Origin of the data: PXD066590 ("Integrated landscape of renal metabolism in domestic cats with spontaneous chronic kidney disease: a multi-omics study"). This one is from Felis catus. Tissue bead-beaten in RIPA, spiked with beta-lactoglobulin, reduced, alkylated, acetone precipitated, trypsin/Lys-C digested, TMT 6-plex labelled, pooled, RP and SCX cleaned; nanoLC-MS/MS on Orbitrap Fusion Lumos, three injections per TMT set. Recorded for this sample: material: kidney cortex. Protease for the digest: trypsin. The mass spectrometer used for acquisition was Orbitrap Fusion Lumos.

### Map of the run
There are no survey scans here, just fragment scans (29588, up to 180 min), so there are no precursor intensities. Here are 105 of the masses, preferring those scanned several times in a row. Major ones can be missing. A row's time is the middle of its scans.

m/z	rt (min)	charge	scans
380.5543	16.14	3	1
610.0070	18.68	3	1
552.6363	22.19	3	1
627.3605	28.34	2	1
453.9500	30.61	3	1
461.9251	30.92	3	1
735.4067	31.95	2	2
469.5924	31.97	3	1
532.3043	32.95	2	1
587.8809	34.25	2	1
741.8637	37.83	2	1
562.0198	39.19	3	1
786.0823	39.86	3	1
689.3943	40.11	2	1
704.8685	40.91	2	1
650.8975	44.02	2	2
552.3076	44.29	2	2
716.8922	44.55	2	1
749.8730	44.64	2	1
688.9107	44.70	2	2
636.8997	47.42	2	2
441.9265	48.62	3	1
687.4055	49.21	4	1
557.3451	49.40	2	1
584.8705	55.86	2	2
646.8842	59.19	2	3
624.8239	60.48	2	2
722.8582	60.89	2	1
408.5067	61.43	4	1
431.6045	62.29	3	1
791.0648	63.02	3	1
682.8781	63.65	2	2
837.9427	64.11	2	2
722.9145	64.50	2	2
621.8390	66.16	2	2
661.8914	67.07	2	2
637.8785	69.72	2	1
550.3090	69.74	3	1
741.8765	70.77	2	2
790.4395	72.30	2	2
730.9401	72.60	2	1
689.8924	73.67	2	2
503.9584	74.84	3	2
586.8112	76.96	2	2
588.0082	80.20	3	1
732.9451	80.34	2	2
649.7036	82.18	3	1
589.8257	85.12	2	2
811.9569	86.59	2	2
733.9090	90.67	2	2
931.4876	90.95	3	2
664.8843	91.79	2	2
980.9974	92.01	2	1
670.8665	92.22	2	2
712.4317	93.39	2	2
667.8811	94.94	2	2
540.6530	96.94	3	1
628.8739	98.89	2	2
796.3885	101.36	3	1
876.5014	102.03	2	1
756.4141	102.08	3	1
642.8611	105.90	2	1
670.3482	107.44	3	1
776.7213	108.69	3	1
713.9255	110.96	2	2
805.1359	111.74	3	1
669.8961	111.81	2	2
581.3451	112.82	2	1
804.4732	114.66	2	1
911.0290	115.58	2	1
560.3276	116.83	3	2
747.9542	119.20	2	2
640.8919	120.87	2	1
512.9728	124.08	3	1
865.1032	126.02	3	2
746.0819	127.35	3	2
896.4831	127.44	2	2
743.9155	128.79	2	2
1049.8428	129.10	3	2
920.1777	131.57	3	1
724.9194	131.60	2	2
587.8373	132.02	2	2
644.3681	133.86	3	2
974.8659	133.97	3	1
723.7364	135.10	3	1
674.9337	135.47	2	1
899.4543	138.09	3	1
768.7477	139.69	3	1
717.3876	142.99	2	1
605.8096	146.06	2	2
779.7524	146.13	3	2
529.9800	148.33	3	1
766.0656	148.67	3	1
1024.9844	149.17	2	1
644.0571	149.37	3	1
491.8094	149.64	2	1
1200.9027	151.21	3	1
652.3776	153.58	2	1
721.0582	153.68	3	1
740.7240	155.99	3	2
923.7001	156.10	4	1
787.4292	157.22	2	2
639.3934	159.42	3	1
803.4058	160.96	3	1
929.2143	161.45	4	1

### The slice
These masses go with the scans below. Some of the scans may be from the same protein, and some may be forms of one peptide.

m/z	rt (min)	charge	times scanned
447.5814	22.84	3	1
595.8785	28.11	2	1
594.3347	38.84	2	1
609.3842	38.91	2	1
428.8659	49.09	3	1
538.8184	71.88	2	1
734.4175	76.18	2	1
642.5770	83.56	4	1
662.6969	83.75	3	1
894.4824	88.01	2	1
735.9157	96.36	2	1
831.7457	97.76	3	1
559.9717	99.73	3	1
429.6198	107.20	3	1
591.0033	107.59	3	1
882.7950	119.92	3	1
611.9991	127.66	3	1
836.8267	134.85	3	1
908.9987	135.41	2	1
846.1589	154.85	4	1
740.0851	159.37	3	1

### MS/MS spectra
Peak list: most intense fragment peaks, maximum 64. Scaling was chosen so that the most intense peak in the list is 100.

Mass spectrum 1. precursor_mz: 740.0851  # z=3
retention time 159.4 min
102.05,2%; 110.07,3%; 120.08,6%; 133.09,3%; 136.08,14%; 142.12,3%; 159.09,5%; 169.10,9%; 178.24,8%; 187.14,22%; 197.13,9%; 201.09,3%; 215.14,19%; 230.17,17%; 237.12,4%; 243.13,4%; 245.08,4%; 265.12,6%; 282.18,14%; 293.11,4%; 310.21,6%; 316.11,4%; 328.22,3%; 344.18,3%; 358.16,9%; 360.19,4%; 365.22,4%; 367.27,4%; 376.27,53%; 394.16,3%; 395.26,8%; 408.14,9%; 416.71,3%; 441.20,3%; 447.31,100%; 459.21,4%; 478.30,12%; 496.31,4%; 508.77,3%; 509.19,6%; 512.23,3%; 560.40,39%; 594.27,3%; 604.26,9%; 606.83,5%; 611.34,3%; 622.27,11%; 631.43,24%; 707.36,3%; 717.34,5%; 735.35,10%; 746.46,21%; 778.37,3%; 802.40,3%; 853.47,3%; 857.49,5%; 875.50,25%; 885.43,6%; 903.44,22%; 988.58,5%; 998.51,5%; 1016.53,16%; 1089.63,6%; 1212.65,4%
Assignment: ITYEDLPAIITIEDAIAK[TMT6plex]
Conf.: very high, 99%
Ion assignments: 102.05 [E immonium], 136.08 [Y immonium], 169.10 [internal PA], 187.14 [a2], 197.13 [b2-18], 215.14 [b2], 230.17 [whole tag], 237.12 [internal TY-28], 243.13 [internal IE], 245.08 [internal ED], 265.12 [internal TY], 282.18 [internal LPA], 293.11 [internal YE], 310.21 [internal IIT-18], 316.11 [internal EDA], 328.22 [internal IIT], 344.18 [internal TIE], 358.16 [internal EDL], 360.19 [b3-18], 365.22 [y5-17^2], 376.27 [y1], 394.16 [internal TYE], 395.26 [internal LPAI], 408.14 [internal YED], 447.31 [y2], 459.21 [internal TIED], 496.31 [internal PAIIT], 509.19 [internal TYED], 560.40 [y3], 594.27 [a5], 604.26 [b5-18], 622.27 [b5], 631.43 [y4], 707.36 [a6], 717.34 [b6-18], 735.35 [b6], 746.46 [y5], 857.49 [y6-18], 875.50 [y6], 885.43 [b8-18], 903.44 [b8], 988.58 [y7], 998.51 [b9-18], 1016.53 [b9], 1089.63 [y8], 1212.65 [b11-18]

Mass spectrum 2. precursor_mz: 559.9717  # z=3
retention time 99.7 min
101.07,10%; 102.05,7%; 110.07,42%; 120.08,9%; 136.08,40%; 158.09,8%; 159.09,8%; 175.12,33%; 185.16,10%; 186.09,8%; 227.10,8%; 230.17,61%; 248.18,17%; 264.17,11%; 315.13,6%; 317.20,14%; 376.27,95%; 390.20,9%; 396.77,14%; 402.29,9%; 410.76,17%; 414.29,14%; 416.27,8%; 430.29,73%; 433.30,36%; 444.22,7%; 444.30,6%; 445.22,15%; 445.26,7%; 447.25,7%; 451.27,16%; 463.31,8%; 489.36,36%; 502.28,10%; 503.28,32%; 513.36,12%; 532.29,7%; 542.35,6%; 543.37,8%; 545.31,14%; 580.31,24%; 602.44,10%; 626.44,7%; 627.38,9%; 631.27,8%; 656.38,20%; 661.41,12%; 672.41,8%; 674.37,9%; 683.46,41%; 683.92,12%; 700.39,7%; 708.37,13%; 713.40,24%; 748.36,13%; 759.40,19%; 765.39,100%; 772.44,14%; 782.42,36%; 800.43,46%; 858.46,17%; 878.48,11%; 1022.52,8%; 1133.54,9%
Assignment: [TMT6plex]-SLPEGSLGQEYLR
Conf.: very high, 99%
Ion assignments: 101.07 [Q immonium], 102.05 [E immonium], 136.08 [Y immonium], 158.09 [y1-17], 175.12 [y1], 186.09 [internal GQ], 227.10 [internal PE], 230.17 [whole tag], 315.13 [internal GQE], 317.20 [b1], 402.29 [a2], 430.29 [b2], 451.27 [y3], 580.31 [y4], 656.38 [b4], 708.37 [y5], 713.40 [b5], 748.36 [y6-17], 765.39 [y6], 772.44 [a6], 782.42 [b6-18], 800.43 [b6], 878.48 [y7], 1022.52 [y9]

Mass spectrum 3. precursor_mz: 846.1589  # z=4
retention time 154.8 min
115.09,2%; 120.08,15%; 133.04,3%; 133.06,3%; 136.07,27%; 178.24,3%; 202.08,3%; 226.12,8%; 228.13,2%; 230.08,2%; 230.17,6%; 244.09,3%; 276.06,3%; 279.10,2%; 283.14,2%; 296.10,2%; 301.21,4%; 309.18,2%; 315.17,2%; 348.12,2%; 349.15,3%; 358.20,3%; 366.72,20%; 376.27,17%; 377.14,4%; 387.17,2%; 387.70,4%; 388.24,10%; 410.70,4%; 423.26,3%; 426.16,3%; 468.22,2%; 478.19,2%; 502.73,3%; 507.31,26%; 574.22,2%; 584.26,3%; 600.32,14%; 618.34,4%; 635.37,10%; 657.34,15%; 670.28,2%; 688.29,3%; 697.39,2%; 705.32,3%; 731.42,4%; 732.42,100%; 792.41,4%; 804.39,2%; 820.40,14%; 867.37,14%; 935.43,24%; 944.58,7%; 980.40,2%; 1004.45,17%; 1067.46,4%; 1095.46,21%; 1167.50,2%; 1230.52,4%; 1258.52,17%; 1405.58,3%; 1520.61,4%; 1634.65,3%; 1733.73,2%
Assignment: [TMT6plex]-ASPDGYDC[Carbamidomethyl]YFDNVGGEFSNIVIPQMK[TMT6plex]
Conf.: very high, 99%
Ion assignments: 120.08 [F immonium], 133.04 [C(cam) immonium], 136.07 [Y immonium], 202.08 [internal SN], 226.12 [internal PQ], 228.13 [internal NI], 230.08 [internal DN], 230.17 [whole tag], 244.09 [internal GGE], 276.06 [internal DC[Carbamidomethyl]], 279.10 [internal YD], 301.21 [b1], 315.17 [internal SNI], 349.15 [internal FSN], 358.20 [y4-17^2], 366.72 [y4^2], 376.27 [y1], 377.14 [internal FDN], 388.24 [b2], 423.26 [y5^2], 426.16 [internal YFD], 478.19 [internal EFSN], 507.31 [y2], 600.32 [b4], 618.34 [y3-17], 635.37 [y3], 657.34 [b5], 732.42 [y4], 792.41 [a6], 820.40 [b6], 935.43 [b7], 944.58 [y6], 1067.46 [a8], 1095.46 [b8], 1230.52 [a9], 1258.52 [b9], 1405.58 [b10], 1520.61 [b11], 1634.65 [b12], 1733.73 [b13]

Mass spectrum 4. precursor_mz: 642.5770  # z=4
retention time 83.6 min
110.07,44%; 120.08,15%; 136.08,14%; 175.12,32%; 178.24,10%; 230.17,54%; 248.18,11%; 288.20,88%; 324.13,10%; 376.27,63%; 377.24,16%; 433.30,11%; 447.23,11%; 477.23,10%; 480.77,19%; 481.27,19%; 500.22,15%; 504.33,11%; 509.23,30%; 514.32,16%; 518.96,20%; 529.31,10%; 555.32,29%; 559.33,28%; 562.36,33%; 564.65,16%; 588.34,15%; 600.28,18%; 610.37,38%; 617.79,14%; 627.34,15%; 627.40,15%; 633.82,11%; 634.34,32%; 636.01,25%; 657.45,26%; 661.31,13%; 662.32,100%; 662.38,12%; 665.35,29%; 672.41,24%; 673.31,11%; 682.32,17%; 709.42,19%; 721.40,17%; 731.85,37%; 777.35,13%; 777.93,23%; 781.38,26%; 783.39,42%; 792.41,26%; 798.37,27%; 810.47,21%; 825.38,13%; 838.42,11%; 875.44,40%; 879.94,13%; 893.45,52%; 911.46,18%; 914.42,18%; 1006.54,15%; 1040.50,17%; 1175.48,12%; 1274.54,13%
Assignment: [TMT6plex]-FQETGTIVVEGHELHEEDIR
Conf.: very high, 99%
Ion assignments: 110.07 [H immonium], 120.08 [F immonium], 175.12 [y1], 230.17 [whole tag], 288.20 [y2], 324.13 [internal EGH], 377.24 [b1], 447.23 [y7-18^2], 617.79 [y10^2], 634.34 [b3], 661.31 [y5], 673.31 [y11-18^2], 682.32 [y11^2], 731.85 [y12^2], 781.38 [y13^2], 792.41 [b5], 798.37 [y6], 875.44 [b6-18], 879.94 [y15-17^2], 893.45 [b6], 911.46 [y7], 1006.54 [b7], 1040.50 [y8]

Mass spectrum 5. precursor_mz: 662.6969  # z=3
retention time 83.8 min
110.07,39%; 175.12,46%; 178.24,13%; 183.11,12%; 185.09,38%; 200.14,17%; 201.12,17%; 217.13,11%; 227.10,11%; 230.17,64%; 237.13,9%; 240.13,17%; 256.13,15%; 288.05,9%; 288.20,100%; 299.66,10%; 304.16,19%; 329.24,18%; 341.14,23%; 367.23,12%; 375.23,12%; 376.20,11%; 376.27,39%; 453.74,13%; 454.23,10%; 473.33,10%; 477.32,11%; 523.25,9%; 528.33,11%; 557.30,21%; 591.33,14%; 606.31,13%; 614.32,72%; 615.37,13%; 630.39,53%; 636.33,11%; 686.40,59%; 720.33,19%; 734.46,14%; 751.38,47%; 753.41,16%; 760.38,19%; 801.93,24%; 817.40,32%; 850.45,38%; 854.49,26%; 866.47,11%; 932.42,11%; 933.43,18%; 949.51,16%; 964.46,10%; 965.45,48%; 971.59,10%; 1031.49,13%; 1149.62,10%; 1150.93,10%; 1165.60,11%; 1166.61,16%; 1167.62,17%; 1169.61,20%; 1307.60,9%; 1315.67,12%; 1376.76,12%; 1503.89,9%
Assignment: [TMT6plex]-VAAGSAPAVVDGPGSALC[Carbamidomethyl]R at M+2
Conf.: high, 90%
Ion assignments: 175.12 [y1], 230.17 [whole tag], 329.24 [b1], 528.33 [b4], 606.31 [y5], 615.37 [b5], 686.40 [b6], 760.38 [y7], 817.40 [y8], 854.49 [b8], 932.42 [y9], 933.43 [y9 13C], 1031.49 [y10]

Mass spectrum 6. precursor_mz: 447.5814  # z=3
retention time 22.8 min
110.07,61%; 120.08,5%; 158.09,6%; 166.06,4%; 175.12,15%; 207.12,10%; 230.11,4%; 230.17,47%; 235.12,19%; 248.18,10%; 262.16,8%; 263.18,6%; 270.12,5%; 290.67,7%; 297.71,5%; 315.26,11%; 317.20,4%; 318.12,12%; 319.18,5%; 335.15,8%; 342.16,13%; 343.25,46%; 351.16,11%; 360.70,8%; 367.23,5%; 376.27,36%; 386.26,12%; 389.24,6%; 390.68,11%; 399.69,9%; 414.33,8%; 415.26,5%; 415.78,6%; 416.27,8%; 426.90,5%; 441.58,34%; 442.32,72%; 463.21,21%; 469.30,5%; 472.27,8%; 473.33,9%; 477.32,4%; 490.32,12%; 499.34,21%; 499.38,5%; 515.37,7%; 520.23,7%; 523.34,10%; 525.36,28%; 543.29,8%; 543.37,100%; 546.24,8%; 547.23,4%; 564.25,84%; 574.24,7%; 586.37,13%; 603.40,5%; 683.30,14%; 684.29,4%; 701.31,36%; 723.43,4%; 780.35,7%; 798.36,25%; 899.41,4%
Assignment: [TMT6plex]-LVTPHTQC[Carbamidomethyl]R
Conf.: very high, 99%
Ion assignments: 110.07 [H immonium], 158.09 [y1-17], 175.12 [y1], 207.12 [internal PH-28], 230.11 [internal TQ], 230.17 [whole tag], 235.12 [internal PH], 315.26 [a1], 318.12 [y2-17], 335.15 [y2], 342.16 [y5-18^2], 343.25 [b1], 351.16 [y5^2], 389.24 [b5^2], 390.68 [y6-18^2], 399.69 [y6^2], 414.33 [a2], 441.58 [parent-18^3], 442.32 [b2], 463.21 [y3], 515.37 [a3], 525.36 [b3-18], 543.37 [b3], 546.24 [y4-18], 547.23 [y4-17], 564.25 [y4], 683.30 [y5-18], 684.29 [y5-17], 701.31 [y5], 780.35 [y6-18], 798.36 [y6], 899.41 [y7]

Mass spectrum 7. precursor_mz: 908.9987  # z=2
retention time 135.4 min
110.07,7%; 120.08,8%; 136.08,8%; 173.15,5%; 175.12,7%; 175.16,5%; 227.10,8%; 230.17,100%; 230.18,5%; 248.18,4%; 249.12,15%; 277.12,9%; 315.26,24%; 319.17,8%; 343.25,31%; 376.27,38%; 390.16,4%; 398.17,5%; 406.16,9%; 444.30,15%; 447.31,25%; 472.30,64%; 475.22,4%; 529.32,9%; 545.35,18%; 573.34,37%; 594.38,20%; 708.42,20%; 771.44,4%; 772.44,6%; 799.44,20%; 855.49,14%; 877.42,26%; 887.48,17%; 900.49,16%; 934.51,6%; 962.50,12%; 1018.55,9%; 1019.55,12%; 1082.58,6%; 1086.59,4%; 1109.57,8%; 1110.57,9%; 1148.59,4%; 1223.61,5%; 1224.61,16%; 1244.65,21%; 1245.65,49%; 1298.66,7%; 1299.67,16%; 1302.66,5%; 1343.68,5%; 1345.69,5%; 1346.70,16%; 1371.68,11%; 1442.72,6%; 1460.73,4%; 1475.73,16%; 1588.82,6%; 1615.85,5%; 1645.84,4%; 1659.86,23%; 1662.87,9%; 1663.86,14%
Assignment: [TMT6plex]-LETPEYFNFAK[TMT6plex]
Conf.: very high, 99%
Ion assignments: 120.08 [F immonium], 136.08 [Y immonium], 227.10 [internal PE], 230.17 [whole tag], 315.26 [a1], 343.25 [b1], 376.27 [y1], 390.16 [internal PEY], 444.30 [a2], 447.31 [y2], 472.30 [b2], 545.35 [a3], 573.34 [b3], 594.38 [y3], 708.42 [y4], 771.44 [a5], 799.44 [b5], 855.49 [y5], 934.51 [a6], 962.50 [b6], 1018.55 [y6], 1109.57 [b7], 1110.57 [b7 13C], 1223.61 [b8], 1244.65 [y8], 1345.69 [y9]

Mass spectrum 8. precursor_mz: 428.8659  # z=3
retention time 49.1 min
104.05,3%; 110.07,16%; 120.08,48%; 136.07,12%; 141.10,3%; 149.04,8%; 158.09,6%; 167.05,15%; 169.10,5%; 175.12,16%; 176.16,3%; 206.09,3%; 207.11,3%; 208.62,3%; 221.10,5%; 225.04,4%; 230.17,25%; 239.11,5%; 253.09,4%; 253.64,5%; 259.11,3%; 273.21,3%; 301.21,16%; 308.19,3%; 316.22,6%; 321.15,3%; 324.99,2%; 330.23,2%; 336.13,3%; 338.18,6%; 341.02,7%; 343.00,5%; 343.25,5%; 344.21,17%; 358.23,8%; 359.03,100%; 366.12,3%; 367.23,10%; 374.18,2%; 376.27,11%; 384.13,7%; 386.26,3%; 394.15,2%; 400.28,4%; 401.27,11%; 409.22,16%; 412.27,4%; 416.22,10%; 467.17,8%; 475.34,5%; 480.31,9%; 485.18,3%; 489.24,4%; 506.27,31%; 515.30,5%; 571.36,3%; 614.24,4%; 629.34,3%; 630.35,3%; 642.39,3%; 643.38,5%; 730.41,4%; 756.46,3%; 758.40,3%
Assignment: MDHTFFPAYR
Conf.: very high, 99%
Ion assignments: 104.05 [M immonium], 110.07 [H immonium], 120.08 [F immonium], 136.07 [Y immonium], 158.09 [y1-17], 175.12 [y1], 253.64 [y4^2], 321.15 [y2-17], 338.18 [y2], 366.12 [b3-18], 384.13 [b3], 409.22 [y3], 467.17 [b4-18], 485.18 [b4], 489.24 [y4-17], 506.27 [y4], 614.24 [b5-18]

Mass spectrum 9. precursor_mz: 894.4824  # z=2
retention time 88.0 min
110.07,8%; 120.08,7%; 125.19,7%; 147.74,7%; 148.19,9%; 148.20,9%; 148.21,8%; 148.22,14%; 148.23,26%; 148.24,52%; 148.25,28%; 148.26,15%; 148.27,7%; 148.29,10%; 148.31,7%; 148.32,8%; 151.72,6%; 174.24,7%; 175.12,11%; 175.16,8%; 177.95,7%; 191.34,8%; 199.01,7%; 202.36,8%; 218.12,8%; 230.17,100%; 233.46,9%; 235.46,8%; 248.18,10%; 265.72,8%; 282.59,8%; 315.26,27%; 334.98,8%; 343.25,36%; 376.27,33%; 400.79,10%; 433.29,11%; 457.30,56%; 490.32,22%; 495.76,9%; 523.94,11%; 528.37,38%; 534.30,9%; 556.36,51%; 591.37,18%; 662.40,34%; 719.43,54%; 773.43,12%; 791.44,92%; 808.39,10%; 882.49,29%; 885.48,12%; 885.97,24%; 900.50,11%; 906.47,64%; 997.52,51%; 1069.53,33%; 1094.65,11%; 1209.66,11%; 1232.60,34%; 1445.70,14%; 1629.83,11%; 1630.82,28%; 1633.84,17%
Assignment: [TMT6plex]-INVYYN[Deamidated]EATGGK[TMT6plex]
Conf.: very high, 99%
Ion assignments: 230.17 [whole tag], 315.26 [a1], 343.25 [b1], 376.27 [y1], 433.29 [y2], 457.30 [b2], 490.32 [y3], 528.37 [a3], 556.36 [b3], 591.37 [y4], 662.40 [y5], 719.43 [b4], 773.43 [y6-18], 791.44 [y6], 882.49 [b5], 885.48 [parent-18^2], 885.97 [parent-17^2], 906.47 [y7], 997.52 [b6], 1069.53 [y8], 1232.60 [y9], 1445.70 [y11]

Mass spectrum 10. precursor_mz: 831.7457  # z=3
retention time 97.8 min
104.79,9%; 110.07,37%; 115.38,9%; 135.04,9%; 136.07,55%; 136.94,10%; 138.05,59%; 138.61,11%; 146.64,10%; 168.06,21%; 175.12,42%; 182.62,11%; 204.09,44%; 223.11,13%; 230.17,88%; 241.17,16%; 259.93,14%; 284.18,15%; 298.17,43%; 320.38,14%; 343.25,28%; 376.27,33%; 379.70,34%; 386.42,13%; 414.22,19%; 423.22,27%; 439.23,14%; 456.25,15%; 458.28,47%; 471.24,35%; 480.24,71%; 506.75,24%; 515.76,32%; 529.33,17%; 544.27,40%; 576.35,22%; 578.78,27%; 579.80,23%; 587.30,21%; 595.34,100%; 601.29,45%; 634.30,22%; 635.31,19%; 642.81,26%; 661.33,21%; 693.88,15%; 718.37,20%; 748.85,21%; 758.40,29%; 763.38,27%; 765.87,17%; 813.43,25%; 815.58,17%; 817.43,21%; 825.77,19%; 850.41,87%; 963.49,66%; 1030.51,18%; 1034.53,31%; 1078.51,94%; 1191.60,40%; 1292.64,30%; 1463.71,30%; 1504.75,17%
Assignment: [TMT6plex]-VEHYSNAGNTLDLSQSIMER
Conf.: very high, 99%
Ion assignments: 110.07 [H immonium], 136.07 [Y immonium], 175.12 [y1], 230.17 [whole tag], 298.17 [b3^2], 379.70 [b4^2], 414.22 [b5-18^2], 423.22 [b5^2], 458.28 [b2], 471.24 [b6-18^2], 480.24 [b6^2], 506.75 [b7-18^2], 515.76 [b7^2], 544.27 [b8^2], 587.30 [y10-18^2], 595.34 [b3], 601.29 [b9^2], 635.31 [y5], 642.81 [b10-18^2], 758.40 [b4], 763.38 [y6], 765.87 [b12^2], 850.41 [y7], 963.49 [y8], 1030.51 [b7], 1078.51 [y9], 1191.60 [y10], 1292.64 [y11], 1463.71 [y13]

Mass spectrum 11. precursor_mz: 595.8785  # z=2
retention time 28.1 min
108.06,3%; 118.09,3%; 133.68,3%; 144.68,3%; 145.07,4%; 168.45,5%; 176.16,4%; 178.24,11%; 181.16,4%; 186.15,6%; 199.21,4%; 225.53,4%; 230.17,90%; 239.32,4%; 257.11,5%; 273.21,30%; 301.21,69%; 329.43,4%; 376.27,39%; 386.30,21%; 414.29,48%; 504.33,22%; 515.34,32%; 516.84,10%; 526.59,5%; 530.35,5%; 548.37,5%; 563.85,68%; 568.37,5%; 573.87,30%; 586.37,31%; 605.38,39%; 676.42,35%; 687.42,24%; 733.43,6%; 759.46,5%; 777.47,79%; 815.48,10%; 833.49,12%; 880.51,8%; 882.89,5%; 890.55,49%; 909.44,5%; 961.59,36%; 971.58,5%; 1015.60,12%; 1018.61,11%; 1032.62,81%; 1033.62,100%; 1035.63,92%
Assignment: [TMT6plex]-ALSSVAGK[TMT6plex]
Conf.: very low, 30%
Ion assignments: 230.17 [whole tag], 273.21 [a1], 301.21 [b1], 376.27 [y1], 386.30 [a2], 414.29 [b2], 504.33 [y3], 586.37 [y4-17], 687.42 [b5], 759.46 [y6-18], 777.47 [y6], 815.48 [b7], 890.55 [y7]

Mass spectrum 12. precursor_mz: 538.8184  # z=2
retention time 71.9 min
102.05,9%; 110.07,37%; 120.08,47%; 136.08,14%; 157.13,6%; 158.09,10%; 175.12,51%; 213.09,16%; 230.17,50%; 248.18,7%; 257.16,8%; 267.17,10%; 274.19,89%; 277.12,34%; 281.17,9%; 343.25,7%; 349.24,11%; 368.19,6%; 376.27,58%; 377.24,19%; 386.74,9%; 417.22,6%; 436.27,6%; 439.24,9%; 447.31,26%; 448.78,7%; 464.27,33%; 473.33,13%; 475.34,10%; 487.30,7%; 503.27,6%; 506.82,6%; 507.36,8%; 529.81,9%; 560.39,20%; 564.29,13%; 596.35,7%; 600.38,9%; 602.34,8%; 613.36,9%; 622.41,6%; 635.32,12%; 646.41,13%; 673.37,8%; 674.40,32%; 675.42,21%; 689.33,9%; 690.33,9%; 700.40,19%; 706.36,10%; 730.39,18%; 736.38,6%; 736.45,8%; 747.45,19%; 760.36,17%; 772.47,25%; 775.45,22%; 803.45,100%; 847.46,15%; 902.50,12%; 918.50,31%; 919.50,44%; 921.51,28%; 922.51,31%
Assignment: [TMT6plex]-FSPIEVR
Conf.: high, 95%
Ion assignments: 102.05 [E immonium], 120.08 [F immonium], 158.09 [y1-17], 175.12 [y1], 230.17 [whole tag], 257.16 [y2-17], 274.19 [y2], 349.24 [a1], 377.24 [b1], 436.27 [a2], 464.27 [b2], 529.81 [parent-18^2], 613.36 [y5], 646.41 [a4], 674.40 [b4], 700.40 [y6], 775.45 [a5], 803.45 [b5]

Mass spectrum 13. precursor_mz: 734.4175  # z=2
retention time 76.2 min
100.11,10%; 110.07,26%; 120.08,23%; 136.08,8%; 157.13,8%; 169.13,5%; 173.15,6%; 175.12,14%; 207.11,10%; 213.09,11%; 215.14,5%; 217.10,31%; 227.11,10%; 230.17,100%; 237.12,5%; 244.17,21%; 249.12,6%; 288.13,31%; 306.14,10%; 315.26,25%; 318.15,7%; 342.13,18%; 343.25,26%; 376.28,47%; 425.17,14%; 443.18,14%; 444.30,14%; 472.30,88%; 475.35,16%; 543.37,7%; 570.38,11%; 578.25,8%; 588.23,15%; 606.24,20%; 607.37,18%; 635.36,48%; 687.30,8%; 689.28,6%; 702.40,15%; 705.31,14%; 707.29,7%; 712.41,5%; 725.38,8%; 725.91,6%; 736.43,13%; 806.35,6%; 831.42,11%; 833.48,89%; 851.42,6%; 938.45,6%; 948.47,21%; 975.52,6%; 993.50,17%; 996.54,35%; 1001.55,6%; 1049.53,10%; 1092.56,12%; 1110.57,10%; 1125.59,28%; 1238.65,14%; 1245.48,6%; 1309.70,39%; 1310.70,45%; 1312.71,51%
Assignment: [TMT6plex]-LEYPTC[Carbamidomethyl]VK[TMT6plex]
Conf.: very high, 99%
Ion assignments: 136.08 [Y immonium], 230.17 [whole tag], 315.26 [a1], 343.25 [b1], 376.28 [y1], 444.30 [a2], 472.30 [b2], 475.35 [y2], 607.37 [a3], 635.36 [b3], 725.91 [parent-17^2], 736.43 [y4], 993.50 [b6], 996.54 [y6], 1092.56 [b7], 1125.59 [y7]

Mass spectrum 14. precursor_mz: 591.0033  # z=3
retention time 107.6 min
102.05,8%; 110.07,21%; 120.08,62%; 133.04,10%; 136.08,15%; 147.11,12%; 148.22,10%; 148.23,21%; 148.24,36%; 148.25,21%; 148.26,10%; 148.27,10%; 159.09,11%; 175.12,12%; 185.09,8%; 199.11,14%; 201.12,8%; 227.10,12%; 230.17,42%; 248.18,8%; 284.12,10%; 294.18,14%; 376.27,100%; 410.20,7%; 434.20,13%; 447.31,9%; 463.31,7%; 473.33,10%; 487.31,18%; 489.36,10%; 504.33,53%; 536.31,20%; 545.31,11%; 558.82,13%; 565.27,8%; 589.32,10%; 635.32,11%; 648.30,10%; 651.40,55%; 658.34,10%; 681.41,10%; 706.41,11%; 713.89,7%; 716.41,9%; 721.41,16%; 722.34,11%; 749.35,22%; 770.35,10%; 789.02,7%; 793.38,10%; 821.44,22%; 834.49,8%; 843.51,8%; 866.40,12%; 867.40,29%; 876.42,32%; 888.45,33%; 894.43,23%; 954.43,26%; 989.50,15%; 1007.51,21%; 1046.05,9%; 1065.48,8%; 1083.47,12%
Assignment: LDPTHASATLLFQK[TMT6plex]
Conf.: very high, 99%
Ion assignments: 110.07 [H immonium], 120.08 [F immonium], 201.12 [a2], 230.17 [whole tag], 376.27 [y1], 487.31 [y2-17], 504.33 [y2], 565.27 [internal PTHASA], 635.32 [b6], 651.40 [y3], 722.34 [b7], 793.38 [b8], 876.42 [b9-18], 894.43 [b9], 989.50 [b10-18], 1007.51 [b10]

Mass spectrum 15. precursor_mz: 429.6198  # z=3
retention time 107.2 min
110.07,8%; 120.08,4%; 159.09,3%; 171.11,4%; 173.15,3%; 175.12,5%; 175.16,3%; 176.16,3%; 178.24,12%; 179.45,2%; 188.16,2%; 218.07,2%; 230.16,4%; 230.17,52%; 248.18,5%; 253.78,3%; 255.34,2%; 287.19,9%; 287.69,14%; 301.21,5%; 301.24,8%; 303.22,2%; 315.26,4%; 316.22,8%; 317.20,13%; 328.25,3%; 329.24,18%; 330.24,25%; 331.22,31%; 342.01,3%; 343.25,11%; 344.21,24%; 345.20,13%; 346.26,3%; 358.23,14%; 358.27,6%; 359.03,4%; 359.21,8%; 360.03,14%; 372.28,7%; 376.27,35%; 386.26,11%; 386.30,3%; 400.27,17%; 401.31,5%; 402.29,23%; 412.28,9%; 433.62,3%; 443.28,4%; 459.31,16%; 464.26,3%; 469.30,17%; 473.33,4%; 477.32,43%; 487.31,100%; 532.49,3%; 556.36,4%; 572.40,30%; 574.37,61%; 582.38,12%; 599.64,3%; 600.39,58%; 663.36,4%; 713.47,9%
Assignment: [TMT6plex]-GLSIIPTK[TMT6plex]
Conf.: very high, 99%
Ion assignments: 230.16 [y2-18^2], 230.17 [whole tag], 287.19 [b1], 287.69 [y3^2], 358.27 [y1-18], 372.28 [a2], 376.27 [y1], 400.27 [b2], 459.31 [a3], 469.30 [b3-18], 477.32 [y2], 487.31 [b3], 556.36 [y3-18], 572.40 [a4], 574.37 [y3], 582.38 [b4-18], 600.39 [b4], 713.47 [b5]

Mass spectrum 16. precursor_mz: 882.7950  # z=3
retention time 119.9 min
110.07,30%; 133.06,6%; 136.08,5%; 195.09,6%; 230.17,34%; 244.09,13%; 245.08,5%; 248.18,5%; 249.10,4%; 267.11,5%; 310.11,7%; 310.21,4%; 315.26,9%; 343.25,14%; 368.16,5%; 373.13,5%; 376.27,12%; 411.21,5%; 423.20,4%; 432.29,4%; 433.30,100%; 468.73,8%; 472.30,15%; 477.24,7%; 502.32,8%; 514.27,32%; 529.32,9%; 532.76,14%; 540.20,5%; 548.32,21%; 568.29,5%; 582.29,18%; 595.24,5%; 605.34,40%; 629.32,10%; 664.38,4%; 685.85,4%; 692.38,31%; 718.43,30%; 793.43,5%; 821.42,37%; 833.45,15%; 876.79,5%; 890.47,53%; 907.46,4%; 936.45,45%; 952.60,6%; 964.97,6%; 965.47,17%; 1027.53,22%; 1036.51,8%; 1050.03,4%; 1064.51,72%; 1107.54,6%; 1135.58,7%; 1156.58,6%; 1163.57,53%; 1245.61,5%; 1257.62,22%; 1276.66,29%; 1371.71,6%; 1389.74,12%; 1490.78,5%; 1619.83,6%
Assignment: [TMT6plex]-IEGYEDQVLITEHGDLGN[Deamidated]GK[TMT6plex]
Conf.: very high, 99%
Ion assignments: 110.07 [H immonium], 136.08 [Y immonium], 195.09 [internal HG], 230.17 [whole tag], 244.09 [internal DQ], 245.08 [internal ED], 249.10 [internal EH-18], 267.11 [internal EH], 310.11 [internal HGD], 315.26 [a1], 343.25 [b1], 368.16 [internal TEH], 373.13 [internal EDQ], 376.27 [y1], 423.20 [internal HGDL], 433.30 [y2], 472.30 [b2], 514.27 [y8^2], 529.32 [b3], 548.32 [y3], 605.34 [y4], 629.32 [y10^2], 664.38 [a4], 685.85 [y11^2], 692.38 [b4], 718.43 [y5], 793.43 [a5], 821.42 [b5], 833.45 [y6], 876.79 [parent-18^3], 890.47 [y7], 907.46 [b14^2], 936.45 [b6], 964.97 [b15^2], 1027.53 [y8], 1036.51 [a7], 1050.03 [b17^2], 1064.51 [b7], 1107.54 [b18^2], 1135.58 [a8], 1156.58 [y9], 1163.57 [b8], 1257.62 [y10], 1276.66 [b9], 1389.74 [b10], 1490.78 [b11], 1619.83 [b12]

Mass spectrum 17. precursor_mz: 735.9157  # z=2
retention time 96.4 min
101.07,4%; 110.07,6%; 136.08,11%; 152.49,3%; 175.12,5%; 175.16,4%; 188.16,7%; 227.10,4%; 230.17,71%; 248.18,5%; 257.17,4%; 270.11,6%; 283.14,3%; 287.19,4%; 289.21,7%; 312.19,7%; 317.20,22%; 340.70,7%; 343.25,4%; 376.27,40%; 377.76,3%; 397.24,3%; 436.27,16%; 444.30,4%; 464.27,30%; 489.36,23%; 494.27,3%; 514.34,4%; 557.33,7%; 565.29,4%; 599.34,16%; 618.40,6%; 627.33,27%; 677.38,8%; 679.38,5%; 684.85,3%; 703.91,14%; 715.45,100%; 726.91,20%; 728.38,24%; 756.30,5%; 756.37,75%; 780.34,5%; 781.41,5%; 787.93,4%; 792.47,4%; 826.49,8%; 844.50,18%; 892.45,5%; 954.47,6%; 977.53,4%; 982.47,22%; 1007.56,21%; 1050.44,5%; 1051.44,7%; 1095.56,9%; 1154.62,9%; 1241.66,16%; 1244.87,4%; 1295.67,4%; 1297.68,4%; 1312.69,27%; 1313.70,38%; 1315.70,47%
Assignment: [TMT6plex]-SFYEPELK[TMT6plex]
Conf.: very high, 99%
Ion assignments: 136.08 [Y immonium], 227.10 [internal EP], 230.17 [whole tag], 289.21 [a1], 317.20 [b1], 376.27 [y1], 436.27 [a2], 464.27 [b2], 489.36 [y2], 599.34 [a3], 618.40 [y3], 627.33 [b3], 715.45 [y4], 726.91 [parent-18^2], 728.38 [a4], 756.37 [b4], 826.49 [y5-18], 844.50 [y5], 954.47 [a6], 982.47 [b6], 1007.56 [y6], 1095.56 [b7], 1154.62 [y7]

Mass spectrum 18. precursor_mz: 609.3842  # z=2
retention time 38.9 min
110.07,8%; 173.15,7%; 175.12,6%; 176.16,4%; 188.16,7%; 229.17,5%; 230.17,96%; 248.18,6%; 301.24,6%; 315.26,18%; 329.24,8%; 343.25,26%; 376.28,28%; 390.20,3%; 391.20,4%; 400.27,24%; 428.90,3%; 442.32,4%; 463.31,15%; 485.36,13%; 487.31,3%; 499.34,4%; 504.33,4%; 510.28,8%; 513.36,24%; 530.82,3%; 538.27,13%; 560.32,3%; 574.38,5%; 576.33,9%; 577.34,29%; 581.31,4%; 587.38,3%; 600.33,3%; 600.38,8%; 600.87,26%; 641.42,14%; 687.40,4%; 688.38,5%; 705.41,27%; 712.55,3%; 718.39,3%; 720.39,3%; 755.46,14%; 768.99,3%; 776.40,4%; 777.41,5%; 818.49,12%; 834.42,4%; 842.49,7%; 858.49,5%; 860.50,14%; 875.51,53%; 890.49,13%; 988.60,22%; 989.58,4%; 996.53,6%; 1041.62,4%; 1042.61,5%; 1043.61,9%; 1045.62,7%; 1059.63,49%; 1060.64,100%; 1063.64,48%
Assignment: [TMT6plex]-LGIQNSK[TMT6plex]
Conf.: very high, 99%
Ion assignments: 230.17 [whole tag], 315.26 [a1], 343.25 [b1], 376.28 [y1], 400.27 [b2], 463.31 [y2], 485.36 [a3], 513.36 [b3], 560.32 [y3-17], 600.38 [parent-18^2], 600.87 [parent-17^2], 641.42 [b4], 687.40 [y4-18], 688.38 [y4-17], 705.41 [y4], 755.46 [b5], 818.49 [y5], 842.49 [b6], 858.49 [y6-17], 875.51 [y6]
Further peaks fit a co-eluting peptide: [TMT6plex]-VLGPSC[Carbamidomethyl]K[TMT6plex] (2+, m/z 609.87): 442.32 [b2], 499.34 [b3], 720.39 [y4], 777.41 [y5], 890.49 [y6]

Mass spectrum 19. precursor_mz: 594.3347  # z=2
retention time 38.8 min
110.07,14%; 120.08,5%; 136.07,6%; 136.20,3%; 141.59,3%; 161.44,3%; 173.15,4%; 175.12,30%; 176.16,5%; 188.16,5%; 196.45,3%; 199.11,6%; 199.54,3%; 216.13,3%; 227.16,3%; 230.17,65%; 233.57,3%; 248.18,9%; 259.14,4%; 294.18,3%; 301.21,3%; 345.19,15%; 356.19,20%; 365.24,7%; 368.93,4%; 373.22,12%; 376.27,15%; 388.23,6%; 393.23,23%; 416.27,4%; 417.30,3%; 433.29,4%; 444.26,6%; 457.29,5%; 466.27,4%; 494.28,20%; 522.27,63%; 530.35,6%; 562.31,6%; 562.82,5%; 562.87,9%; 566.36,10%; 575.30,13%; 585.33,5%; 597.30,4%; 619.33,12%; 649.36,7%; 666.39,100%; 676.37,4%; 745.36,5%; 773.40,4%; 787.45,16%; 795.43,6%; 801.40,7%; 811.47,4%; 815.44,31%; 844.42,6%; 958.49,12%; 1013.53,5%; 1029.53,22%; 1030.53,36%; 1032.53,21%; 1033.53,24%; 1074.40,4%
Assignment: [TMT6plex]-YEPPVPTR
Conf.: very high, 99%
Ion assignments: 136.07 [Y immonium], 175.12 [y1], 199.11 [internal PT], 230.17 [whole tag], 259.14 [y2-17], 294.18 [internal PPV], 356.19 [y3-17], 365.24 [a1], 373.22 [y3], 393.23 [b1], 494.28 [a2], 522.27 [b2], 585.33 [parent-18^2], 619.33 [b3], 649.36 [y6-17], 666.39 [y6], 787.45 [a5], 795.43 [y7], 815.44 [b5]

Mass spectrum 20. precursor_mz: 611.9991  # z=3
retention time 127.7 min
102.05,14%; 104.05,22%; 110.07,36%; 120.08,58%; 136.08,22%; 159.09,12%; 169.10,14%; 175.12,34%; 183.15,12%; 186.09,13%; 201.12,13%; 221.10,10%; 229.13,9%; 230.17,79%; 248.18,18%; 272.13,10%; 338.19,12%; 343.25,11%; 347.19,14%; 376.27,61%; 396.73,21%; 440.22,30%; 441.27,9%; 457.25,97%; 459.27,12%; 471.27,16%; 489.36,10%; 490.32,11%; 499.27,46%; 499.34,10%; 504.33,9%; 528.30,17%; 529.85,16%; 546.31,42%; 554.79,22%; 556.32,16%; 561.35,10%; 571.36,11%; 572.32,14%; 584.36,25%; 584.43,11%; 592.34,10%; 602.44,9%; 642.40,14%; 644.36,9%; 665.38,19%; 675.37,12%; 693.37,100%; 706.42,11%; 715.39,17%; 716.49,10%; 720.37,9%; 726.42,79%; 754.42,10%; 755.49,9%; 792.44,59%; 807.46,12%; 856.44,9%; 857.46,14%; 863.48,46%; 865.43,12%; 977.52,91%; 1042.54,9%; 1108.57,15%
Assignment: [TMT6plex]-TQSFVANMLGVPANR
Conf.: very high, 99%
Ion assignments: 104.05 [M immonium], 120.08 [F immonium], 169.10 [internal PA], 175.12 [y1], 186.09 [internal AN], 229.13 [y4^2], 230.17 [whole tag], 272.13 [y2-17], 440.22 [y4-17], 441.27 [b2-18], 457.25 [y4], 459.27 [b2], 528.30 [b3-18], 546.31 [b3], 556.32 [y5], 665.38 [a4], 675.37 [b4-18], 693.37 [b4], 726.42 [y7], 792.44 [b5], 857.46 [y8], 863.48 [b6], 977.52 [b7], 1042.54 [y10], 1108.57 [b8]

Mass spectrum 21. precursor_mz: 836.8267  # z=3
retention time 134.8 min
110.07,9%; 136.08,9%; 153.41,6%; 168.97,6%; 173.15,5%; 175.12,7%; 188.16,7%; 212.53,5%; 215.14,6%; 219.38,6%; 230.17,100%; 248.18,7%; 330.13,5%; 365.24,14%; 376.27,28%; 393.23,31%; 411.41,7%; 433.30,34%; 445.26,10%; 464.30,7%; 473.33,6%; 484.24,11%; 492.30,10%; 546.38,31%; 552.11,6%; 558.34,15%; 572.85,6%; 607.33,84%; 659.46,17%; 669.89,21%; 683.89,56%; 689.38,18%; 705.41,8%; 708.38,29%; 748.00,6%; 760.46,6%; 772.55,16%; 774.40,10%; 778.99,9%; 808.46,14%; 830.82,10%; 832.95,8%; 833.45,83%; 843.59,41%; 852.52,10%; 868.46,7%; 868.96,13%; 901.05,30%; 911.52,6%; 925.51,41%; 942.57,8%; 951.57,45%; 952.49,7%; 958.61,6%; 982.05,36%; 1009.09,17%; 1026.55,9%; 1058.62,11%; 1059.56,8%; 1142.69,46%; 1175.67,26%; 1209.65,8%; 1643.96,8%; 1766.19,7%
Assignment: [TMT6plex]-YVDTPFGK[TMT6plex]PSDALILGK[TMT6plex]
Conf.: very high, 99%
Ion assignments: 136.08 [Y immonium], 230.17 [whole tag], 365.24 [a1], 376.27 [y1], 393.23 [b1], 433.30 [y2], 464.30 [a2], 484.24 [internal PSDAL], 492.30 [b2], 546.38 [y3], 607.33 [b3], 659.46 [y4], 683.89 [b8^2], 708.38 [b4], 772.55 [y5], 778.99 [y11^2], 830.82 [parent-18^3], 833.45 [b11^2], 843.59 [y6], 852.52 [y12^2], 868.96 [b12^2], 901.05 [y13^2], 925.51 [b13^2], 942.57 [y14-18^2], 951.57 [y14^2], 952.49 [b6], 958.61 [y7], 982.05 [b14^2], 1009.09 [y15^2], 1058.62 [y16^2], 1142.69 [y9]

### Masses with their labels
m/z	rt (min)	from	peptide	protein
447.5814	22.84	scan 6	[TMT6plex]-LVTPHTQC[Carbamidomethyl]R	PSMC1
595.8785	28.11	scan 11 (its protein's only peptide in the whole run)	[TMT6plex]-ALSSVAGK[TMT6plex] (only a guess)	TMUB1, if the peptide is right (rests on one peptide)
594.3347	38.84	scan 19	[TMT6plex]-YEPPVPTR	PSMC1
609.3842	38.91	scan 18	[TMT6plex]-LGIQNSK[TMT6plex]	XDH
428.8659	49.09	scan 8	MDHTFFPAYR	XDH
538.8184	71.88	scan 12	[TMT6plex]-FSPIEVR	PLBD2
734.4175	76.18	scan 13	[TMT6plex]-LEYPTC[Carbamidomethyl]VK[TMT6plex]	Sushi domain-containing protein (A0ABI7WAM4)
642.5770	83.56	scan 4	[TMT6plex]-FQETGTIVVEGHELHEEDIR	IARS1
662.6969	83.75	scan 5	[TMT6plex]-VAAGSAPAVVDGPGSALC[Carbamidomethyl]R at M+2	IARS1
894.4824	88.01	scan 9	[TMT6plex]-INVYYN[Deamidated]EATGGK[TMT6plex]	TUBB4B
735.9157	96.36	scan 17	[TMT6plex]-SFYEPELK[TMT6plex]	XDH
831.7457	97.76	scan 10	[TMT6plex]-VEHYSNAGNTLDLSQSIMER	XDH
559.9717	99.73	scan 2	[TMT6plex]-SLPEGSLGQEYLR	COQ4
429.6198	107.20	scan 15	[TMT6plex]-GLSIIPTK[TMT6plex]	XDH
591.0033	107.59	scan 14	LDPTHASATLLFQK[TMT6plex]	XDH
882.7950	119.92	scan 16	[TMT6plex]-IEGYEDQVLITEHGDLGN[Deamidated]GK[TMT6plex]	CAPZA2
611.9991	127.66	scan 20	[TMT6plex]-TQSFVANMLGVPANR	XDH
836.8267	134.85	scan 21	[TMT6plex]-YVDTPFGK[TMT6plex]PSDALILGK[TMT6plex]	MTAP
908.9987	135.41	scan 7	[TMT6plex]-LETPEYFNFAK[TMT6plex]	ACSM3
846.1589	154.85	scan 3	[TMT6plex]-ASPDGYDC[Carbamidomethyl]YFDNVGGEFSNIVIPQMK[TMT6plex]	PTGR1
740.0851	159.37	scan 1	ITYEDLPAIITIEDAIAK[TMT6plex]	XDH

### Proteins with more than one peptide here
- Scans 1, 8, 10, 14, 15, 17, 18 and 20: 8 peptides of Xanthine dehydrogenase/oxidase (XDH, Q9MYW6). These scans cover residues 383-392, 525-531, 537-550, 686-703, 705-712, 771-785, 860-879 and 996-1003 of its 1331 residues.
- Scans 4 and 5: 2 peptides of isoleucine--tRNA ligase (IARS1, A0ABI7X2A0). These scans cover residues 967-986 and 1194-1212 of its 1302 residues.
- Scans 6 and 19: 2 peptides of AAA+ ATPase domain-containing protein (PSMC1, A0ABI7X944). These scans cover residues 35-42 and 61-69 of its 450 residues.